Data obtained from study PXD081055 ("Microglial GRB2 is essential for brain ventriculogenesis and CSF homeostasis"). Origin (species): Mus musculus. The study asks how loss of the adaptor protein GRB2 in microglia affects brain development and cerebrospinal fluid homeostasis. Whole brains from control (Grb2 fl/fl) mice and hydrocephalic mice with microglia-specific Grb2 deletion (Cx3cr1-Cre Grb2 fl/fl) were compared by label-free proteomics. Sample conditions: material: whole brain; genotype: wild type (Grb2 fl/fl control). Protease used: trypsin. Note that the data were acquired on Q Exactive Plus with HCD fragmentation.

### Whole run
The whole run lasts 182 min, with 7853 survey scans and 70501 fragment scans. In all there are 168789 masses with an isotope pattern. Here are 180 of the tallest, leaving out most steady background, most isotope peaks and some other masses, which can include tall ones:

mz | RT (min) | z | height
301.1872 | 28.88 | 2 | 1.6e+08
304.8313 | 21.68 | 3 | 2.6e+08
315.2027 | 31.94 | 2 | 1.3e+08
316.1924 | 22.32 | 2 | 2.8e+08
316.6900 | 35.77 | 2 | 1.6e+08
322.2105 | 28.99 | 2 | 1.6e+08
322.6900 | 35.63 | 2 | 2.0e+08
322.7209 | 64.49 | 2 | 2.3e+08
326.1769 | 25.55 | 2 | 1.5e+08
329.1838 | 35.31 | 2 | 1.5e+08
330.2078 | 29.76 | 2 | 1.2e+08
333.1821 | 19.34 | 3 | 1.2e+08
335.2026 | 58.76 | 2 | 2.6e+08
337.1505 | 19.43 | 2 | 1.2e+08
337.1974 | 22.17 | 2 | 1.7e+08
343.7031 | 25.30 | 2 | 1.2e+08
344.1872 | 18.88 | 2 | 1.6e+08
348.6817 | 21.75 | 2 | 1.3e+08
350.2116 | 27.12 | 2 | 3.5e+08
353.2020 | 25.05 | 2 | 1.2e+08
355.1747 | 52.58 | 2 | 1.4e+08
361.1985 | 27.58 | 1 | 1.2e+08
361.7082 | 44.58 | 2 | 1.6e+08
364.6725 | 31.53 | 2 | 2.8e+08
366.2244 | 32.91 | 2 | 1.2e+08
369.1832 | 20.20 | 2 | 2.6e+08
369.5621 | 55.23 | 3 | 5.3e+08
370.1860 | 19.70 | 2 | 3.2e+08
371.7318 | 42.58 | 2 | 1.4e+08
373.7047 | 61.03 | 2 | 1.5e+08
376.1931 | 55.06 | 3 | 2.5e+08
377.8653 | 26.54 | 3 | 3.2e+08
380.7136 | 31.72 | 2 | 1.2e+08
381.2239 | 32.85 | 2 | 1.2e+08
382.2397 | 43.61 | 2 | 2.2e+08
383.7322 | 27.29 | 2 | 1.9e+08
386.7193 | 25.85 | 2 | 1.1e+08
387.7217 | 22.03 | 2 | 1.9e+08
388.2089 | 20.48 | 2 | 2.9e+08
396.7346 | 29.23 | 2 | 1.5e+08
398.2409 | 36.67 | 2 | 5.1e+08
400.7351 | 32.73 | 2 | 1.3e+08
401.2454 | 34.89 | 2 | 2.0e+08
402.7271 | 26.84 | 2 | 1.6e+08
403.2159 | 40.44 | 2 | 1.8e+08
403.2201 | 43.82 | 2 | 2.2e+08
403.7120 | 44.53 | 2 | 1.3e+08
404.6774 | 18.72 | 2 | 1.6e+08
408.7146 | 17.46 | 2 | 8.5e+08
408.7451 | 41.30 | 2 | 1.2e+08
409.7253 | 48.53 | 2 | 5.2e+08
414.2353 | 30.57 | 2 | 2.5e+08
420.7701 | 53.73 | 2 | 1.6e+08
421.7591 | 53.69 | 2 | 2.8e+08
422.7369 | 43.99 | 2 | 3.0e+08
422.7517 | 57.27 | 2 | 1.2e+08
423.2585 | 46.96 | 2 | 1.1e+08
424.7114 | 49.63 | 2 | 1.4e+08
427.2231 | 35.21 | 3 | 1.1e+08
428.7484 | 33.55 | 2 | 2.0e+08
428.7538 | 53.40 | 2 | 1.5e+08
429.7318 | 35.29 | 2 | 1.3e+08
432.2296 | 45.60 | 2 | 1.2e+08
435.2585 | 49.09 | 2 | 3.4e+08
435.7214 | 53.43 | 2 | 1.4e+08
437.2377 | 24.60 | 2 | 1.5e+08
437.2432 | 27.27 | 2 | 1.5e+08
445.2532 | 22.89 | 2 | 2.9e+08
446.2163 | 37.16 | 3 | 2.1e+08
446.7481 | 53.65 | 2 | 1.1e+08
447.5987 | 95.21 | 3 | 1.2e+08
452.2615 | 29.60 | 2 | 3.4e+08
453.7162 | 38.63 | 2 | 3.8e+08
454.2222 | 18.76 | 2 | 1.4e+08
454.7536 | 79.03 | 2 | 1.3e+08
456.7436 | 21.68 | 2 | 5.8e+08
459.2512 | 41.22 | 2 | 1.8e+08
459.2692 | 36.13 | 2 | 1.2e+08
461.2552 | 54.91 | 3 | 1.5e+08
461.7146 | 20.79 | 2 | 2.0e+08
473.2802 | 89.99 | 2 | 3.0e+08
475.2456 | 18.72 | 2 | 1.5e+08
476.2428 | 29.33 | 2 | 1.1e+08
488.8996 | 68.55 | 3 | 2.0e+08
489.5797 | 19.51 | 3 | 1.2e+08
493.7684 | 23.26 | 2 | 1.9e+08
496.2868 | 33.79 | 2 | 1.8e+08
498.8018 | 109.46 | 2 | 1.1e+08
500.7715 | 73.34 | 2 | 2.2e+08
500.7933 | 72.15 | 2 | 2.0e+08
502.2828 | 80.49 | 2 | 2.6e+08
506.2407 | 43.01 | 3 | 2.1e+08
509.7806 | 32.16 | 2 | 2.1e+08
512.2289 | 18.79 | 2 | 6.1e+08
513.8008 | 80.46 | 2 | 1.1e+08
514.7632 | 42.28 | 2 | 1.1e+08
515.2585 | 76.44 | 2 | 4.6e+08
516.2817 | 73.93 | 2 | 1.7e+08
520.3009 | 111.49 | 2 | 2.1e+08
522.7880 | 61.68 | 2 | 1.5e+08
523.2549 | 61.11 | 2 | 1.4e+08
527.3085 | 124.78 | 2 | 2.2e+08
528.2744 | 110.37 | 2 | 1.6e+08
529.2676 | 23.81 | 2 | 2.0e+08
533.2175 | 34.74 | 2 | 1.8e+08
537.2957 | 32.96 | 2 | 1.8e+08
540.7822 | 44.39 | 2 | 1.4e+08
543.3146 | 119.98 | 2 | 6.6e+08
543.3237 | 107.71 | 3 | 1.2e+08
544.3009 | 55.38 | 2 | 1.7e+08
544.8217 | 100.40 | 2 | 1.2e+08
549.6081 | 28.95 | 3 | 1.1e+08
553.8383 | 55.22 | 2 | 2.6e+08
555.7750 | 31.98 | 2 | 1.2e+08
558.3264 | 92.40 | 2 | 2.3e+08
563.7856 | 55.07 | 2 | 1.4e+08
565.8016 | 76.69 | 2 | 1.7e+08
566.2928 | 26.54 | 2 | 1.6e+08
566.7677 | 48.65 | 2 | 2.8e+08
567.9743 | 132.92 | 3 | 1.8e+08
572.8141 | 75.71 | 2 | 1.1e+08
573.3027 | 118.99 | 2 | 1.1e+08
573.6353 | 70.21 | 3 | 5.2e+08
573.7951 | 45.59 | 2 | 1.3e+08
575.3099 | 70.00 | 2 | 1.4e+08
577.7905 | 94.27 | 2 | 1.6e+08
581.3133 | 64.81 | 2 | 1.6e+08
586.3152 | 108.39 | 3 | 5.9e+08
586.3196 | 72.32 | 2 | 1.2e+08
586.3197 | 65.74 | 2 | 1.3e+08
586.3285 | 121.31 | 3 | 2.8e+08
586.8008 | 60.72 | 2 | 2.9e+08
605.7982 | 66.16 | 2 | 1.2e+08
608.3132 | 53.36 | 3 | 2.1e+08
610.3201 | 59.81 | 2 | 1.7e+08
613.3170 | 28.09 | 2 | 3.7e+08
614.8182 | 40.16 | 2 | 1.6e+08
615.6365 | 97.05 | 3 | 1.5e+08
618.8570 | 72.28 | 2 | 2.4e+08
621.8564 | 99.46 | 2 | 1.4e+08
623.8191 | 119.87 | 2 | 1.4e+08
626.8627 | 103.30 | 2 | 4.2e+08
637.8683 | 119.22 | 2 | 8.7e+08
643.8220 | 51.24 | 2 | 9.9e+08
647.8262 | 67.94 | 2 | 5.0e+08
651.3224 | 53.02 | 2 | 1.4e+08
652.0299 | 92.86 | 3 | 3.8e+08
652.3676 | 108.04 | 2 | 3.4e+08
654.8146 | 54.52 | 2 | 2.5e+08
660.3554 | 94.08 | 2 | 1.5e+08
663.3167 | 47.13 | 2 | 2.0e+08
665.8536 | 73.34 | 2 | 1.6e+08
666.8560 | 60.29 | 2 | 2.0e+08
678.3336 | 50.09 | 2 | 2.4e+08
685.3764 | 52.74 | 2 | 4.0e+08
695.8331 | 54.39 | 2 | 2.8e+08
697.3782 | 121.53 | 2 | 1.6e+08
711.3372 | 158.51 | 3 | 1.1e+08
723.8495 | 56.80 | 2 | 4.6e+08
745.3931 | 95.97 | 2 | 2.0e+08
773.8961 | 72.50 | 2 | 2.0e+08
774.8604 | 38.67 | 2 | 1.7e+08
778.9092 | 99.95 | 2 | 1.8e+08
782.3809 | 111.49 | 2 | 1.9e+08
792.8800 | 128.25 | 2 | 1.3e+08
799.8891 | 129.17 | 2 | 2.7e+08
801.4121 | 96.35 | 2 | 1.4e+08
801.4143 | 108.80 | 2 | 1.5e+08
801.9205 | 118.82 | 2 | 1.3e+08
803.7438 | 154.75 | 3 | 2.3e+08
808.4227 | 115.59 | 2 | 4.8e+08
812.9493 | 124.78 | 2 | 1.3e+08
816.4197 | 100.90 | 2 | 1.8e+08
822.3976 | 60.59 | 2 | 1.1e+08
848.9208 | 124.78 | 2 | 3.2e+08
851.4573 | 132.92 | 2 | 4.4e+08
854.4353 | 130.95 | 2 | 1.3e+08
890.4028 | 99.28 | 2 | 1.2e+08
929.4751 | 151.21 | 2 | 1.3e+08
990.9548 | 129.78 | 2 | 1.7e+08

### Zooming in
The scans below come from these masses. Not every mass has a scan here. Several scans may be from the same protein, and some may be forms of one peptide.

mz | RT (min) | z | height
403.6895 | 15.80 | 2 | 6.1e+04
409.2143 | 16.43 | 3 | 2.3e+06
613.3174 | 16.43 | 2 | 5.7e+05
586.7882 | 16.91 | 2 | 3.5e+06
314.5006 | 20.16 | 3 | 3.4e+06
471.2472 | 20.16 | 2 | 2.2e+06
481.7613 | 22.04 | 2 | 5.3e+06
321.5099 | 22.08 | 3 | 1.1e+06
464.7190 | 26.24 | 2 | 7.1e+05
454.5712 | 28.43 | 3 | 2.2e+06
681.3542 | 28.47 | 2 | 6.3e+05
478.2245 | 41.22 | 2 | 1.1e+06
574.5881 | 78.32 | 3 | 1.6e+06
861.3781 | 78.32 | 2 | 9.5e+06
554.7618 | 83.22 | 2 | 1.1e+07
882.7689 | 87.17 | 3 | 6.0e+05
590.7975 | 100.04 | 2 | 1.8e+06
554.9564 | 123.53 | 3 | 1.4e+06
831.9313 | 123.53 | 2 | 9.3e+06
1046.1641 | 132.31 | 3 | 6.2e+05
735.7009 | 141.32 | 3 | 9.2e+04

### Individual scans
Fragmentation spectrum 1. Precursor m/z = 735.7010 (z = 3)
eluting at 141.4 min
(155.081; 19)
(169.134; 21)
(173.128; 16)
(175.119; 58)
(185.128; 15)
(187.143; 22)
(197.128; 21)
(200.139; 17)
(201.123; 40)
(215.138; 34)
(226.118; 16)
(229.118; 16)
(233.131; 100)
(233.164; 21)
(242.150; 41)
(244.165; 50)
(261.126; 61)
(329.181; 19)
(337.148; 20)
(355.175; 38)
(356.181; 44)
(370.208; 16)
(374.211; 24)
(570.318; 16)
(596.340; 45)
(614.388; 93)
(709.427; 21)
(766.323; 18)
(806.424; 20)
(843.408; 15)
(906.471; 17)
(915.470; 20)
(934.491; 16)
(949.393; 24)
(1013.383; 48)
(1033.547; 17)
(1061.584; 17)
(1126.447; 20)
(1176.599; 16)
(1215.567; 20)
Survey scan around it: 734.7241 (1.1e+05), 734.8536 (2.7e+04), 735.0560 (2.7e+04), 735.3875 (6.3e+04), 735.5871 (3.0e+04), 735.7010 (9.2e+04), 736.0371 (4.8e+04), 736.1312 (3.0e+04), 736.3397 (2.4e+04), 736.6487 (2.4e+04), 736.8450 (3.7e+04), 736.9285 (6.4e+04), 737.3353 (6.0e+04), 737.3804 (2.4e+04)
Call: QLSPGIIQQLLSC(+57.02)SC(+57.02)QM(+15.99)PK picked at isotope +1
Match confidence: probable, 90%
Could also be: none close
Protein: Zinc transporter ZIP12 (Slc39a12, Q5FWH7)
Peak annotations:
- y2, 244.165
- y6, 766.323
- y8, 1013.383
- b2, 242.150
- b3, 329.181
- b6, 596.340
- b7, 709.427
- b10-NH3, 1061.584
- int IQQ, 370.208

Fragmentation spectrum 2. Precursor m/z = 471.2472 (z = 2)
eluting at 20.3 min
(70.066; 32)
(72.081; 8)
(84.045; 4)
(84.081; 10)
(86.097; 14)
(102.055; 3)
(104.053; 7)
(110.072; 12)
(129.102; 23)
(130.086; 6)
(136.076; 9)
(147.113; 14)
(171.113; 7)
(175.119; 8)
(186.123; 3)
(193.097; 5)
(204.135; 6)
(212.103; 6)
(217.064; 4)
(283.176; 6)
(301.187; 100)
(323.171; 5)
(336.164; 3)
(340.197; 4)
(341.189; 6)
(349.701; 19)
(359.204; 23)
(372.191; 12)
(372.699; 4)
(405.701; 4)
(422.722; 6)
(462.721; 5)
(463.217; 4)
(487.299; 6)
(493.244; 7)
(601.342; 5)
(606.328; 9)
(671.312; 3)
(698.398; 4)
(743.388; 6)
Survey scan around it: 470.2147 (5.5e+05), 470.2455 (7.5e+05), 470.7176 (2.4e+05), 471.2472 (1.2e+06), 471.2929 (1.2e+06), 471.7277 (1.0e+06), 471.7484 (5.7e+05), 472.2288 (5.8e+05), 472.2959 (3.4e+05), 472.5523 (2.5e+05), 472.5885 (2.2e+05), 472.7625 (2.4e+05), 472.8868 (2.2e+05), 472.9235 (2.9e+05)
Call: PTHLSC(+57.02)VK
Match confidence: confident, 99%
Could also be: none close
Protein: Microtubule-associated protein 2 (Map2, P20357)
Peak annotations:
- y1, 147.113
- y4, 493.244
- y5, 606.328
- y6, 743.388
- y7²⁺, 422.722
- b3, 336.164
- y1-H2O, 129.102
- y1-NH3, 130.086
- a2, 171.113
- imm P, 70.066
- imm V, 72.081
- imm K-NH3, 84.081
- imm L/I, 86.097
- imm H, 110.072

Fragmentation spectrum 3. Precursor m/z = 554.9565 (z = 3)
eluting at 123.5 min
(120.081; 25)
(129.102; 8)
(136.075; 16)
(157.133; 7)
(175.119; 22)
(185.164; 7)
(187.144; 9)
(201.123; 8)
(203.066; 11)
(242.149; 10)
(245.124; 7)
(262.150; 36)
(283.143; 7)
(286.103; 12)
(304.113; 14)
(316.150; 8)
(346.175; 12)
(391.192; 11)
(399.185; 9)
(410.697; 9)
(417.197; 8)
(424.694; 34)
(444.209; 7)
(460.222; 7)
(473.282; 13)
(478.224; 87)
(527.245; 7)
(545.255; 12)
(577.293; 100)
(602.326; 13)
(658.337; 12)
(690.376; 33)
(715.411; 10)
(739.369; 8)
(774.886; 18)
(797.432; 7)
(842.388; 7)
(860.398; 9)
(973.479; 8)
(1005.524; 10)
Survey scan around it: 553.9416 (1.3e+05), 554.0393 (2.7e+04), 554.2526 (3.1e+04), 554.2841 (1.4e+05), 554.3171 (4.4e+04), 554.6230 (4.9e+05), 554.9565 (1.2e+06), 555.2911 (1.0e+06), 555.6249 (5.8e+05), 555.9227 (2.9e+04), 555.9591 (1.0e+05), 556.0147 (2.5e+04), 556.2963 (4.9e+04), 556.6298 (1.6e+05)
Call: SDTLQISDLLVSESR
Match confidence: confident, 99%
Could also be: none close
Protein: Microtubule-associated protein 2 (Map2, P20357)
Peak annotations:
- y1, 175.119
- y2, 262.150
- y3, 391.192
- y4, 478.224
- y5, 577.293
- y6, 690.376
- y9, 1005.524
- b2, 203.066
- b3, 304.113
- b4, 417.197
- b5, 545.255
- b6, 658.337
- b8, 860.398
- b9, 973.479
- y2-NH3, 245.124
- b3-H2O, 286.103
- b4-H2O, 399.185
- b5-H2O, 527.245
- b8-H2O, 842.388
- int IS, 201.123
- int LQ, 242.149
- int ISD, 316.150
- int QISD, 444.209

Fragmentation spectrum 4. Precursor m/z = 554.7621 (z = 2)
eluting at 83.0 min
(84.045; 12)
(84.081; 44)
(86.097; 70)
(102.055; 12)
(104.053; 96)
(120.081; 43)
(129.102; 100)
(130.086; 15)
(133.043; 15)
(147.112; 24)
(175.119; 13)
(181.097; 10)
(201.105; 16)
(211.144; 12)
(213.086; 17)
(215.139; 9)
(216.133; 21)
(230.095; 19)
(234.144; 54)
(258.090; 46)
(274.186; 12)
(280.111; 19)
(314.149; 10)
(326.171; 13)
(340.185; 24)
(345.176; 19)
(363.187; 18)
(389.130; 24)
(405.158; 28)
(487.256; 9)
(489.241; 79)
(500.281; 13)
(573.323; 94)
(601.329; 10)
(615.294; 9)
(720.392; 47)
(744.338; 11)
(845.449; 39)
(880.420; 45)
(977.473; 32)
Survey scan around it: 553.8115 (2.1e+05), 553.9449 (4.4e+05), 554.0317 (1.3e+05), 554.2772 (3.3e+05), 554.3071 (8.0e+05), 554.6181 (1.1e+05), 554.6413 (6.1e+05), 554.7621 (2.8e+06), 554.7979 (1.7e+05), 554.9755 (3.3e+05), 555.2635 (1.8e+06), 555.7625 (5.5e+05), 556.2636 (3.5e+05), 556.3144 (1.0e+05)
Call: MPC(+57.02)FPIESK
Match confidence: confident, 99%
Could also be: none close
Protein: Microtubule-associated protein 2 (Map2, P20357)
Peak annotations:
- y1, 147.112
- y2, 234.144
- y3, 363.187
- y5, 573.323
- y6, 720.392
- y7, 880.420
- y8, 977.473
- y8²⁺, 489.241
- b3, 389.130
- y1-H2O, 129.102
- y1-NH3, 130.086
- y2-H2O, 216.133
- y3-H2O, 345.176
- a2, 201.105
- int PI, 211.144
- int PC(+57.02)-CO, 230.095
- int PC(+57.02), 258.090
- int PIE, 340.185
- int PC(+57.02)F, 405.158
- int FPIE, 487.256
- int PC(+57.02)FPI, 615.294
- int PC(+57.02)FPIE, 744.338
- imm E-H2O, 84.045
- imm K-NH3, 84.081
- imm L/I, 86.097
- imm E, 102.055
- imm M, 104.053
- imm F, 120.081
- imm C(cam), 133.043

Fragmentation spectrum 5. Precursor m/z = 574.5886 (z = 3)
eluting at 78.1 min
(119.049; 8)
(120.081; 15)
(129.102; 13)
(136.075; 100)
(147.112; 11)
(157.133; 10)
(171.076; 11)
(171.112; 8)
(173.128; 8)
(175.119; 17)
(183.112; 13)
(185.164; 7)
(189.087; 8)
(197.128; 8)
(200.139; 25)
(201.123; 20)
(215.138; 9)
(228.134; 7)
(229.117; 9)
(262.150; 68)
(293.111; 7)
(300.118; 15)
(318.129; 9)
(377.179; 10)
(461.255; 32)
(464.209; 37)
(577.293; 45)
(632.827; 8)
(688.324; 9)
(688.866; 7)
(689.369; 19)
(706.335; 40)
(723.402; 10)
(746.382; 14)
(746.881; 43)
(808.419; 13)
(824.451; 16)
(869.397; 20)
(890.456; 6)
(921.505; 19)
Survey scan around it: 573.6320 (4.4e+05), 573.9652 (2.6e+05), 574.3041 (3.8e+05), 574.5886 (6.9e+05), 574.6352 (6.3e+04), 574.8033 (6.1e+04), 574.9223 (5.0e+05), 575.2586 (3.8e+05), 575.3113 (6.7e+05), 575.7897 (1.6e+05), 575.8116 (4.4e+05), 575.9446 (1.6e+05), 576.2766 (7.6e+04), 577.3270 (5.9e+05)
Call: STELGSDYYELSDSR
Match confidence: confident, 99%
Could also be: none close
Protein: Microtubule-associated protein 2 (Map2, P20357)
Peak annotations:
- y1, 175.119
- y2, 262.150
- y3, 377.179
- y4, 464.209
- y5, 577.293
- y6, 706.335
- y7, 869.397
- b2, 189.087
- b3, 318.129
- y6-H2O, 688.324
- b2-H2O, 171.076
- b3-H2O, 300.118
- int LG, 171.112
- int LS-CO, 173.128
- int LS-H2O, 183.112
- int LS, 201.123
- int YE, 293.111
- imm Y, 136.075

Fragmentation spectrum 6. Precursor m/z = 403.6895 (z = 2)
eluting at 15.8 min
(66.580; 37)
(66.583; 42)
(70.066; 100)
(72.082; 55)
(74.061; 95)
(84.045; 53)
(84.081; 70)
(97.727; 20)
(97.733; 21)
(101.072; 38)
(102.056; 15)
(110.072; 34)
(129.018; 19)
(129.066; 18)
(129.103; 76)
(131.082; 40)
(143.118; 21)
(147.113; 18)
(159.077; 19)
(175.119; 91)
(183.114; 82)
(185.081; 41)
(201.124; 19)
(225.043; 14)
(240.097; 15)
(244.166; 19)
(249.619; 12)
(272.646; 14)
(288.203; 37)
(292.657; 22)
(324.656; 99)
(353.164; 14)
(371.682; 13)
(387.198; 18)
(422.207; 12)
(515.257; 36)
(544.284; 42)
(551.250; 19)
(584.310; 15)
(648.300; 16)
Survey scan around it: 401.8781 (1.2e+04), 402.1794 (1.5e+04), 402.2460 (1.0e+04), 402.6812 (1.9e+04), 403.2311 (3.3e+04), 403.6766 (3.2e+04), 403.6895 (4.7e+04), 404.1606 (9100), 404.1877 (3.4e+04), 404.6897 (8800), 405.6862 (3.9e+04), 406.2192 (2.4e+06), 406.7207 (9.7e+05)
Call: TGPEM(+15.99)QK
Match confidence: confident, 99%
Could also be: none close
Protein: Multiple inositol polyphosphate phosphatase 1 (Minpp1, Q9Z2L6)
Peak annotations:
- y1, 147.113
- y3, 422.207
- y4, 551.250
- y5, 648.300
- y5²⁺, 324.656
- y6²⁺, 353.164
- b2, 159.077
- y1-H2O, 129.103
- y5-CH4SO²⁺, 292.657
- a1, 74.061
- a2, 131.082
- imm P, 70.066
- imm E-H2O, 84.045
- imm K-NH3, 84.081
- imm Q, 101.072
- imm E, 102.056

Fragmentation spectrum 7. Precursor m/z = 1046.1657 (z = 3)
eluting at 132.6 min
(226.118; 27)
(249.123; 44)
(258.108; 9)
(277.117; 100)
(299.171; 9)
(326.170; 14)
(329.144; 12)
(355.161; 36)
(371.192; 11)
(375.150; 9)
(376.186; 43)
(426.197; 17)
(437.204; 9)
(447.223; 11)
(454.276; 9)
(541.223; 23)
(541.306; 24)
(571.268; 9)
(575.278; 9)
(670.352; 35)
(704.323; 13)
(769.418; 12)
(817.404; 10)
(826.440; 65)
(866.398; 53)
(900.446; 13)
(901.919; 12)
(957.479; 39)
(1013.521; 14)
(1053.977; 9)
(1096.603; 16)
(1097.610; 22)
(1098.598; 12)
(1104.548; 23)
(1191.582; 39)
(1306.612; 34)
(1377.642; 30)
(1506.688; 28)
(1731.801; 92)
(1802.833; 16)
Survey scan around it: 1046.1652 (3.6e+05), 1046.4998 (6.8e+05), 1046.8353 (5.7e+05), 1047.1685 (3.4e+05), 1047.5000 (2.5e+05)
Call: FEVAQELTLSSEAPQEADSFMGVESGHIK
Match confidence: confident, 99%
Could also be: none close
Protein: Microtubule-associated protein 2 (Map2, P20357)
Peak annotations:
- y4, 454.276
- y5, 541.306
- y6, 670.352
- y7, 769.418
- y8, 826.440
- y9, 957.479
- y10, 1104.548
- y11, 1191.582
- y12, 1306.612
- y13, 1377.642
- y14, 1506.688
- y16, 1731.801
- y16²⁺, 866.398
- y17, 1802.833
- y17²⁺, 901.919
- b2, 277.117
- b3, 376.186
- b4, 447.223
- b5, 575.278
- b6, 704.323
- b7, 817.404
- b8-H2O, 900.446
- b9-H2O, 1013.521
- a2, 249.123
- int PQ, 226.118
- int QE, 258.108
- int VAQ, 299.171
- int AQE, 329.144
- int PQE, 355.161
- int QEL, 371.192
- int SSEA, 375.150
- int EAPQ, 426.197
- int PQEAD, 541.223

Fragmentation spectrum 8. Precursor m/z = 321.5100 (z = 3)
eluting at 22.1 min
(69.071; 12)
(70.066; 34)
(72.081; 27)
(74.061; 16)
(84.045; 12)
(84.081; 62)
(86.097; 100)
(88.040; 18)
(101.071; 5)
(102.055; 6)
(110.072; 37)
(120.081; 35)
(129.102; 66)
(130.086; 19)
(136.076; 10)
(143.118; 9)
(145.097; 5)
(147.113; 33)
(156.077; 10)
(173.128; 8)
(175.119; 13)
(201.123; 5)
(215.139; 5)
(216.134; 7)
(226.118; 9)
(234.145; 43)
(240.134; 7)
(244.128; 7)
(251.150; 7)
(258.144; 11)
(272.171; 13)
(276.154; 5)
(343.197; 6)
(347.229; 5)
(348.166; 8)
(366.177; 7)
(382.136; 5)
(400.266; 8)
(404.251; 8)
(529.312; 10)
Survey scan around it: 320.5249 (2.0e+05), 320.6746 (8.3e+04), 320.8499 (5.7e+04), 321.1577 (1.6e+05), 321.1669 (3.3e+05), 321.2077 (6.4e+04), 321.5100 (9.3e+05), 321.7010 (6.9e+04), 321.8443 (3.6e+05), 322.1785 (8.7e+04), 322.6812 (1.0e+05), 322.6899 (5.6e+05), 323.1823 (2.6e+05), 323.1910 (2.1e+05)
Call: DKVTDGISK
Match confidence: confident, 99%
Could also be: none close
Protein: Microtubule-associated protein 2 (Map2, P20357)
Peak annotations:
- y1, 147.113
- y1²⁺, 74.061
- y2, 234.145
- y3, 347.229
- y4, 404.251
- b2, 244.128
- b3, 343.197
- y1-H2O, 129.102
- y1-NH3, 130.086
- b2-H2O, 226.118
- a1, 88.040
- a2, 216.134
- int VT-CO, 173.128
- int VT, 201.123
- int GIS-H2O, 240.134
- int GIS, 258.144
- imm V, 72.081
- imm K-NH3, 84.081
- imm L/I, 86.097

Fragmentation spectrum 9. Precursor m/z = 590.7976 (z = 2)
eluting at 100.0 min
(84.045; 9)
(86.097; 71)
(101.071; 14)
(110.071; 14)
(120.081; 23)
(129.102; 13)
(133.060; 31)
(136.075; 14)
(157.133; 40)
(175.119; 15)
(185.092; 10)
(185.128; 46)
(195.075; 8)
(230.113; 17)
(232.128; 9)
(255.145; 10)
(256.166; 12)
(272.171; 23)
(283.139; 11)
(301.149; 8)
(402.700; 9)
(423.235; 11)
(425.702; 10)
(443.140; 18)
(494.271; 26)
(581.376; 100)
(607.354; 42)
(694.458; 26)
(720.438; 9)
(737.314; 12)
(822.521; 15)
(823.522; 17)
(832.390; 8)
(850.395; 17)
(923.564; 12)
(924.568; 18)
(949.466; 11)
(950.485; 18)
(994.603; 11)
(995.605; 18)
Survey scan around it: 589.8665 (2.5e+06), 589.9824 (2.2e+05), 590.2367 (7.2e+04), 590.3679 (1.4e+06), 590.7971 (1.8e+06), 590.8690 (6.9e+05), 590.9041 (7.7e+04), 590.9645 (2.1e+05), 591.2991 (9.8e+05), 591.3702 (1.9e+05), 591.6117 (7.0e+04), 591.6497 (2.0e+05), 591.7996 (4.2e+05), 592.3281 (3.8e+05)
Call: ETDDILAFTR
Match confidence: confident, 99%
Could also be: none close
Protein: Zinc transporter ZIP12 (Slc39a12, Q5FWH7)
Peak annotations:
- y1, 175.119
- y3, 423.235
- y4, 494.271
- y5, 607.354
- y6, 720.438
- y8, 950.485
- b4-H2O, 443.140
- imm E-H2O, 84.045
- imm L/I, 86.097
- imm F, 120.081
Another precursor seems to contribute: ALATQLPVIPR, 2+, precursor 589.87. Ions: b2 185.128, b3 256.166, y2 272.171, y5 581.376, y6 694.458, y7 822.521, y8 923.564, y9 994.603

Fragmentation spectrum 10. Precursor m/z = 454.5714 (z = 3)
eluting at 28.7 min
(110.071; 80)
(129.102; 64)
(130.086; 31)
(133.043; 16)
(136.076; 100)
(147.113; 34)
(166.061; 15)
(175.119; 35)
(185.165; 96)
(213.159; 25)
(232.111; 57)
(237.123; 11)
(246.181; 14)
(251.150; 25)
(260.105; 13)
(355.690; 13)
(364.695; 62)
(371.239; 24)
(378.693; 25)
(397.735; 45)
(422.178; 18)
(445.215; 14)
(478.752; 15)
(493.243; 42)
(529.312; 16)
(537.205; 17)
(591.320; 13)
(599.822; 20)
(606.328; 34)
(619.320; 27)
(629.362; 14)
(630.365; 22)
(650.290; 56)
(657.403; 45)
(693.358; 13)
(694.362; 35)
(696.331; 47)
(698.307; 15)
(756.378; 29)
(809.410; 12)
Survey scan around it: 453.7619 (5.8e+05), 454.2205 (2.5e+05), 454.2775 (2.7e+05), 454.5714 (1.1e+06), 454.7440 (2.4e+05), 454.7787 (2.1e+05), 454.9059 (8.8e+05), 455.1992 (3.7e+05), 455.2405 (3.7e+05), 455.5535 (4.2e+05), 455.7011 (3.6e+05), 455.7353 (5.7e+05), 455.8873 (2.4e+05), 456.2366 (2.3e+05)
Relative to scan 2, the neutral mass is about 420.21 Da heavier. Recurring here: that scan's y1, y4 and y5. Moved by the same mass: that scan's b3 to 756.378 (b6 here).
Call: YTRPTHLSC(+57.02)VK
Match confidence: confident, 99%
Could also be: none close
Protein: Microtubule-associated protein 2 (Map2, P20357)
Peak annotations:
- y1, 147.113
- y2, 246.181
- y4, 493.243
- y5, 606.328
- y10²⁺, 599.822
- b5, 619.320
- b6, 756.378
- b6²⁺, 378.693
- b8²⁺, 478.752
- y1-H2O, 129.102
- y1-NH3, 130.086
- a2, 237.123
- a5, 591.320
- imm H, 110.071
- imm C(cam), 133.043
- imm Y, 136.076

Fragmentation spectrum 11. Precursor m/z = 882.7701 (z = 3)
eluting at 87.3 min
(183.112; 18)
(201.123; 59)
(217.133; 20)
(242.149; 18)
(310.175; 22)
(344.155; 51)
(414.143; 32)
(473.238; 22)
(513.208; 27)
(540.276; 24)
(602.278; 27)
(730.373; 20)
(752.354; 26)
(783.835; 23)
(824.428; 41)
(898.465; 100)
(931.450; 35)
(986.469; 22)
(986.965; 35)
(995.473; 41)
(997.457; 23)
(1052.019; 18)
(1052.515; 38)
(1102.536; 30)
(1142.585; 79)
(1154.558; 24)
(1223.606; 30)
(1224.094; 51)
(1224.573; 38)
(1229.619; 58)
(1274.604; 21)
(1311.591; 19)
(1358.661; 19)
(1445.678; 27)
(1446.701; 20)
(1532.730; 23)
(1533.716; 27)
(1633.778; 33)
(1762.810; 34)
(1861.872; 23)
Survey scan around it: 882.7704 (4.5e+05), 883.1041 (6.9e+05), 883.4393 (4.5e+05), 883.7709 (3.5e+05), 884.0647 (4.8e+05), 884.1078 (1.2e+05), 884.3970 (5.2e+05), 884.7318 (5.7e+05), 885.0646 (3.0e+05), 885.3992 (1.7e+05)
Call: VTGGQTIQVETSSESPFPAKEYYK
Match confidence: confident, 99%
Could also be: none close
Protein: Microtubule-associated protein 2 (Map2, P20357)
Peak annotations:
- y2, 310.175
- y3, 473.238
- y4, 602.278
- y5, 730.373
- y7, 898.465
- y9, 1142.585
- y10, 1229.619
- y11, 1358.661
- y12, 1445.678
- y13, 1532.730
- y14, 1633.778
- y15, 1762.810
- y16, 1861.872
- y16²⁺, 931.450
- y17²⁺, 995.473
- y18²⁺, 1052.019
- y19²⁺, 1102.536
- y22²⁺, 1223.606
- b2, 201.123
- y17-H2O²⁺, 986.469
- y17-NH3²⁺, 986.965
- b2-H2O, 183.112
- int IQ, 242.149
- int TGGQ, 344.155
- y18²⁺ 13C, 1052.515

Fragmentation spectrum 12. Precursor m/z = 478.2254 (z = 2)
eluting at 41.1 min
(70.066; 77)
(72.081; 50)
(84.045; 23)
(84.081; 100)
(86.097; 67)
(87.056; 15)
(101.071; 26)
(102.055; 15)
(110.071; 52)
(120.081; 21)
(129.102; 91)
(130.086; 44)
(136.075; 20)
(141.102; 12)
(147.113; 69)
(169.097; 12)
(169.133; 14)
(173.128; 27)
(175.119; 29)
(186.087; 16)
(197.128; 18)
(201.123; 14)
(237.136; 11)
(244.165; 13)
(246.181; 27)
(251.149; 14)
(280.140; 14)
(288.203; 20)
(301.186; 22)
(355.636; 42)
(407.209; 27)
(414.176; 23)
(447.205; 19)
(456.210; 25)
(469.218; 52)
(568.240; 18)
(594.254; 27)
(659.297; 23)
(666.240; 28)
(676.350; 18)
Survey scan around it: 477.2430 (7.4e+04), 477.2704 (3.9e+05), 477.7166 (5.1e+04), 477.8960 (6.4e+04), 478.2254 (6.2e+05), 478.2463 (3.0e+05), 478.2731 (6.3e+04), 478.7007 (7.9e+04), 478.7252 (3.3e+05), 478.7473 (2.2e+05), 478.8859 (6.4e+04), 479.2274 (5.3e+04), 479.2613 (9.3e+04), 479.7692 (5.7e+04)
Call: PAQPEEER
Match confidence: unlikely, 35%
Could also be: other, likely, 65%
Protein: Microtubule-associated protein 2 (Map2, P20357), if the peptide is right
Peak annotations:
- y1, 175.119
- y5, 659.297
- b2, 169.097
- a2, 141.102
- precursor-H2O²⁺, 469.218
- imm P, 70.066
- imm E-H2O, 84.045
- imm Q, 101.071
- imm E, 102.055

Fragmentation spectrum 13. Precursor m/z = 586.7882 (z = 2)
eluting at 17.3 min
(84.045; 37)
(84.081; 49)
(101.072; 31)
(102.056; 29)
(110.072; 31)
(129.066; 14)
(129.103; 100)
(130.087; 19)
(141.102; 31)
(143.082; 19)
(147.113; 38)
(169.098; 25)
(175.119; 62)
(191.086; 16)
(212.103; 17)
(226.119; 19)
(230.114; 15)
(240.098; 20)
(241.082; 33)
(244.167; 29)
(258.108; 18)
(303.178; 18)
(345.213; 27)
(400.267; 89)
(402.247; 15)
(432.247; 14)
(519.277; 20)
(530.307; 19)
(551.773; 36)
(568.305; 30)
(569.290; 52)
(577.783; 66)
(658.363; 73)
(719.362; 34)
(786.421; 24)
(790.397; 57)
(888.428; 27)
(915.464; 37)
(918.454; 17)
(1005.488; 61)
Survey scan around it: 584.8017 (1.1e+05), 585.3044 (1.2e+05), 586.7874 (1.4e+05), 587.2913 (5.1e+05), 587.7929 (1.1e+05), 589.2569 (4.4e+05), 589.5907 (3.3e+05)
Call: QEEQGAQVQR
Match confidence: confident, 99%
Could also be: none close
Protein: Calcium-binding and coiled-coil domain-containing protein 1 (Calcoco1, Q8CGU1)
Peak annotations:
- y1, 175.119
- y2, 303.178
- y3, 402.247
- y4, 530.307
- y6, 658.363
- y7, 786.421
- y8, 915.464
- b2, 258.108
- b2-H2O, 240.098
- b2-NH3, 241.082
- a1, 101.072
- a2, 230.114
- precursor-H2O²⁺, 577.783
- imm E-H2O, 84.045
- imm E, 102.056

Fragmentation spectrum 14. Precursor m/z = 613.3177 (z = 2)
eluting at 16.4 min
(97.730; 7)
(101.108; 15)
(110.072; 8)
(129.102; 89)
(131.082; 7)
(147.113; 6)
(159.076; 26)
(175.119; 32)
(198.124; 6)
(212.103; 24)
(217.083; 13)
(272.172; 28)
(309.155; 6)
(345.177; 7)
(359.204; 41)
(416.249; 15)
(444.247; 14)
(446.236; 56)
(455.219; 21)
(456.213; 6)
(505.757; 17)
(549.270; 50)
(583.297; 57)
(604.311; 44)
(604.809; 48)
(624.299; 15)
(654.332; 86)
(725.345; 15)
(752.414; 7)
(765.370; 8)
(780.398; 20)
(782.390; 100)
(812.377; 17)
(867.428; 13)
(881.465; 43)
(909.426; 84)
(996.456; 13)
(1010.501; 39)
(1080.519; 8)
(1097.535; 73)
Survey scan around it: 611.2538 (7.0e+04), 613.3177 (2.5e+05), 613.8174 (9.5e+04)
Call: KSEVQAHSPSR
Match confidence: confident, 99%
Could also be: none close
Protein: Microtubule-associated protein 2 (Map2, P20357)
Peak annotations:
- y1, 175.119
- y3, 359.204
- y4, 446.236
- y5, 583.297
- y6, 654.332
- y7, 782.390
- y8, 881.465
- y9, 1010.501
- y9²⁺, 505.757
- y10, 1097.535
- y10²⁺, 549.270
- b3, 345.177
- b4, 444.247
- b7, 780.398
- b8, 867.428
- y7-NH3, 765.370
- b2-H2O, 198.124
- a1, 101.108
- a4, 416.249
- precursor-H2O²⁺, 604.311
- precursor-NH3²⁺, 604.809
- int SE, 217.083
- imm H, 110.072

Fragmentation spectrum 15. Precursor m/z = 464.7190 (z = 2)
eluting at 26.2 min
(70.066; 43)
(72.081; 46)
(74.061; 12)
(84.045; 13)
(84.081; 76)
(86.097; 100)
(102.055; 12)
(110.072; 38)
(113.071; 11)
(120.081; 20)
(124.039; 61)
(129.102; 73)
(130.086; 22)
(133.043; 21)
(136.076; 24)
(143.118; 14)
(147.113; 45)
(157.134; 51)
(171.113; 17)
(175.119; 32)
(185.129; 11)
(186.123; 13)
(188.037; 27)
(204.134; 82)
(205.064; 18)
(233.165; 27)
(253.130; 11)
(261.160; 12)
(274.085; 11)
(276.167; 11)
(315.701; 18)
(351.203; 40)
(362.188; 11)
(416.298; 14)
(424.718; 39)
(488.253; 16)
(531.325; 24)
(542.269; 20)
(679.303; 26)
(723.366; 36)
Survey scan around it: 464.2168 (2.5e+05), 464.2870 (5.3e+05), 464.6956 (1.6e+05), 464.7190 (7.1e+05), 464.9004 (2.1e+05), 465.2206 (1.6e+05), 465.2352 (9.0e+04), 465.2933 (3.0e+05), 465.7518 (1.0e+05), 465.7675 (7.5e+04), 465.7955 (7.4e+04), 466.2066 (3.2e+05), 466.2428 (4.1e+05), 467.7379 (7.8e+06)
Call: (+42.01)-AC(+57.02)LHETR
Match confidence: likely, 70%
Could also be: other, unlikely, 30%
Protein: Mitogen-activated protein kinase kinase kinase 12 (Map3k12, Q60700), if the peptide is right
Peak annotations:
- y1, 175.119
- y2, 276.167
- y4, 542.269
- b2, 274.085
- imm T, 74.061
- imm E-H2O, 84.045
- imm L/I, 86.097
- imm E, 102.055
- imm H, 110.072
- imm C(cam), 133.043

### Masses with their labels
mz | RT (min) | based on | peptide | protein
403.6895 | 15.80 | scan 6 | TGPEM(+15.99)QK | Minpp1
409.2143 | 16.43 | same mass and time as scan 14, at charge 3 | KSEVQAHSPSR | Map2
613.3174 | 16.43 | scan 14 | KSEVQAHSPSR | Map2
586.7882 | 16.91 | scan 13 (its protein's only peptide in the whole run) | QEEQGAQVQR | Calcoco1 (rests on one peptide)
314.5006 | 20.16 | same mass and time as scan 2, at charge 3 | PTHLSC(+57.02)VK | Map2
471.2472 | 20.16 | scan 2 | PTHLSC(+57.02)VK | Map2
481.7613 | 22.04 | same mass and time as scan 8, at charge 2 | DKVTDGISK | Map2
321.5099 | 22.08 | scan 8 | DKVTDGISK | Map2
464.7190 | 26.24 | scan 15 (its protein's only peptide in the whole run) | (+42.01)-AC(+57.02)LHETR (uncertain) | Map3k12, if the peptide is right (rests on one peptide)
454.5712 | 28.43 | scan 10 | YTRPTHLSC(+57.02)VK | Map2
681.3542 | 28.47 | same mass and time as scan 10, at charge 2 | YTRPTHLSC(+57.02)VK | Map2
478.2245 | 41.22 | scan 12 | PAQPEEER (only a guess) | Map2, if the peptide is right
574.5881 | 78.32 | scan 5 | STELGSDYYELSDSR | Map2
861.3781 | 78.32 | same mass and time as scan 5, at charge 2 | STELGSDYYELSDSR | Map2
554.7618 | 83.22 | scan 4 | MPC(+57.02)FPIESK | Map2
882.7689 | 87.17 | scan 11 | VTGGQTIQVETSSESPFPAKEYYK | Map2
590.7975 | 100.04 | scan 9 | ETDDILAFTR | Slc39a12
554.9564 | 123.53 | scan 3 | SDTLQISDLLVSESR | Map2
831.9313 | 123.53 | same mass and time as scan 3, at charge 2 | SDTLQISDLLVSESR | Map2
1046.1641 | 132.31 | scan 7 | FEVAQELTLSSEAPQEADSFMGVESGHIK | Map2
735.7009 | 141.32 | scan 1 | QLSPGIIQQLLSC(+57.02)SC(+57.02)QM(+15.99)PK picked at isotope +1 | Slc39a12

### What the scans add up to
- Scans 1 and 9: 2 peptides of Zinc transporter ZIP12 (Slc39a12, Q5FWH7). These scans cover residues 162-171 and 335-353 of its 689 residues.
- Scans 2, 3, 4, 5, 7, 8, 10, 11 and 14: 9 peptides of Microtubule-associated protein 2 (Map2, P20357). These scans cover residues 583-597, 757-765, 776-799, 1078-1106, 1258-1272, 1478-1488, 1498-1508 and 1530-1538 of its 1828 residues. Scan 12 may belong here too.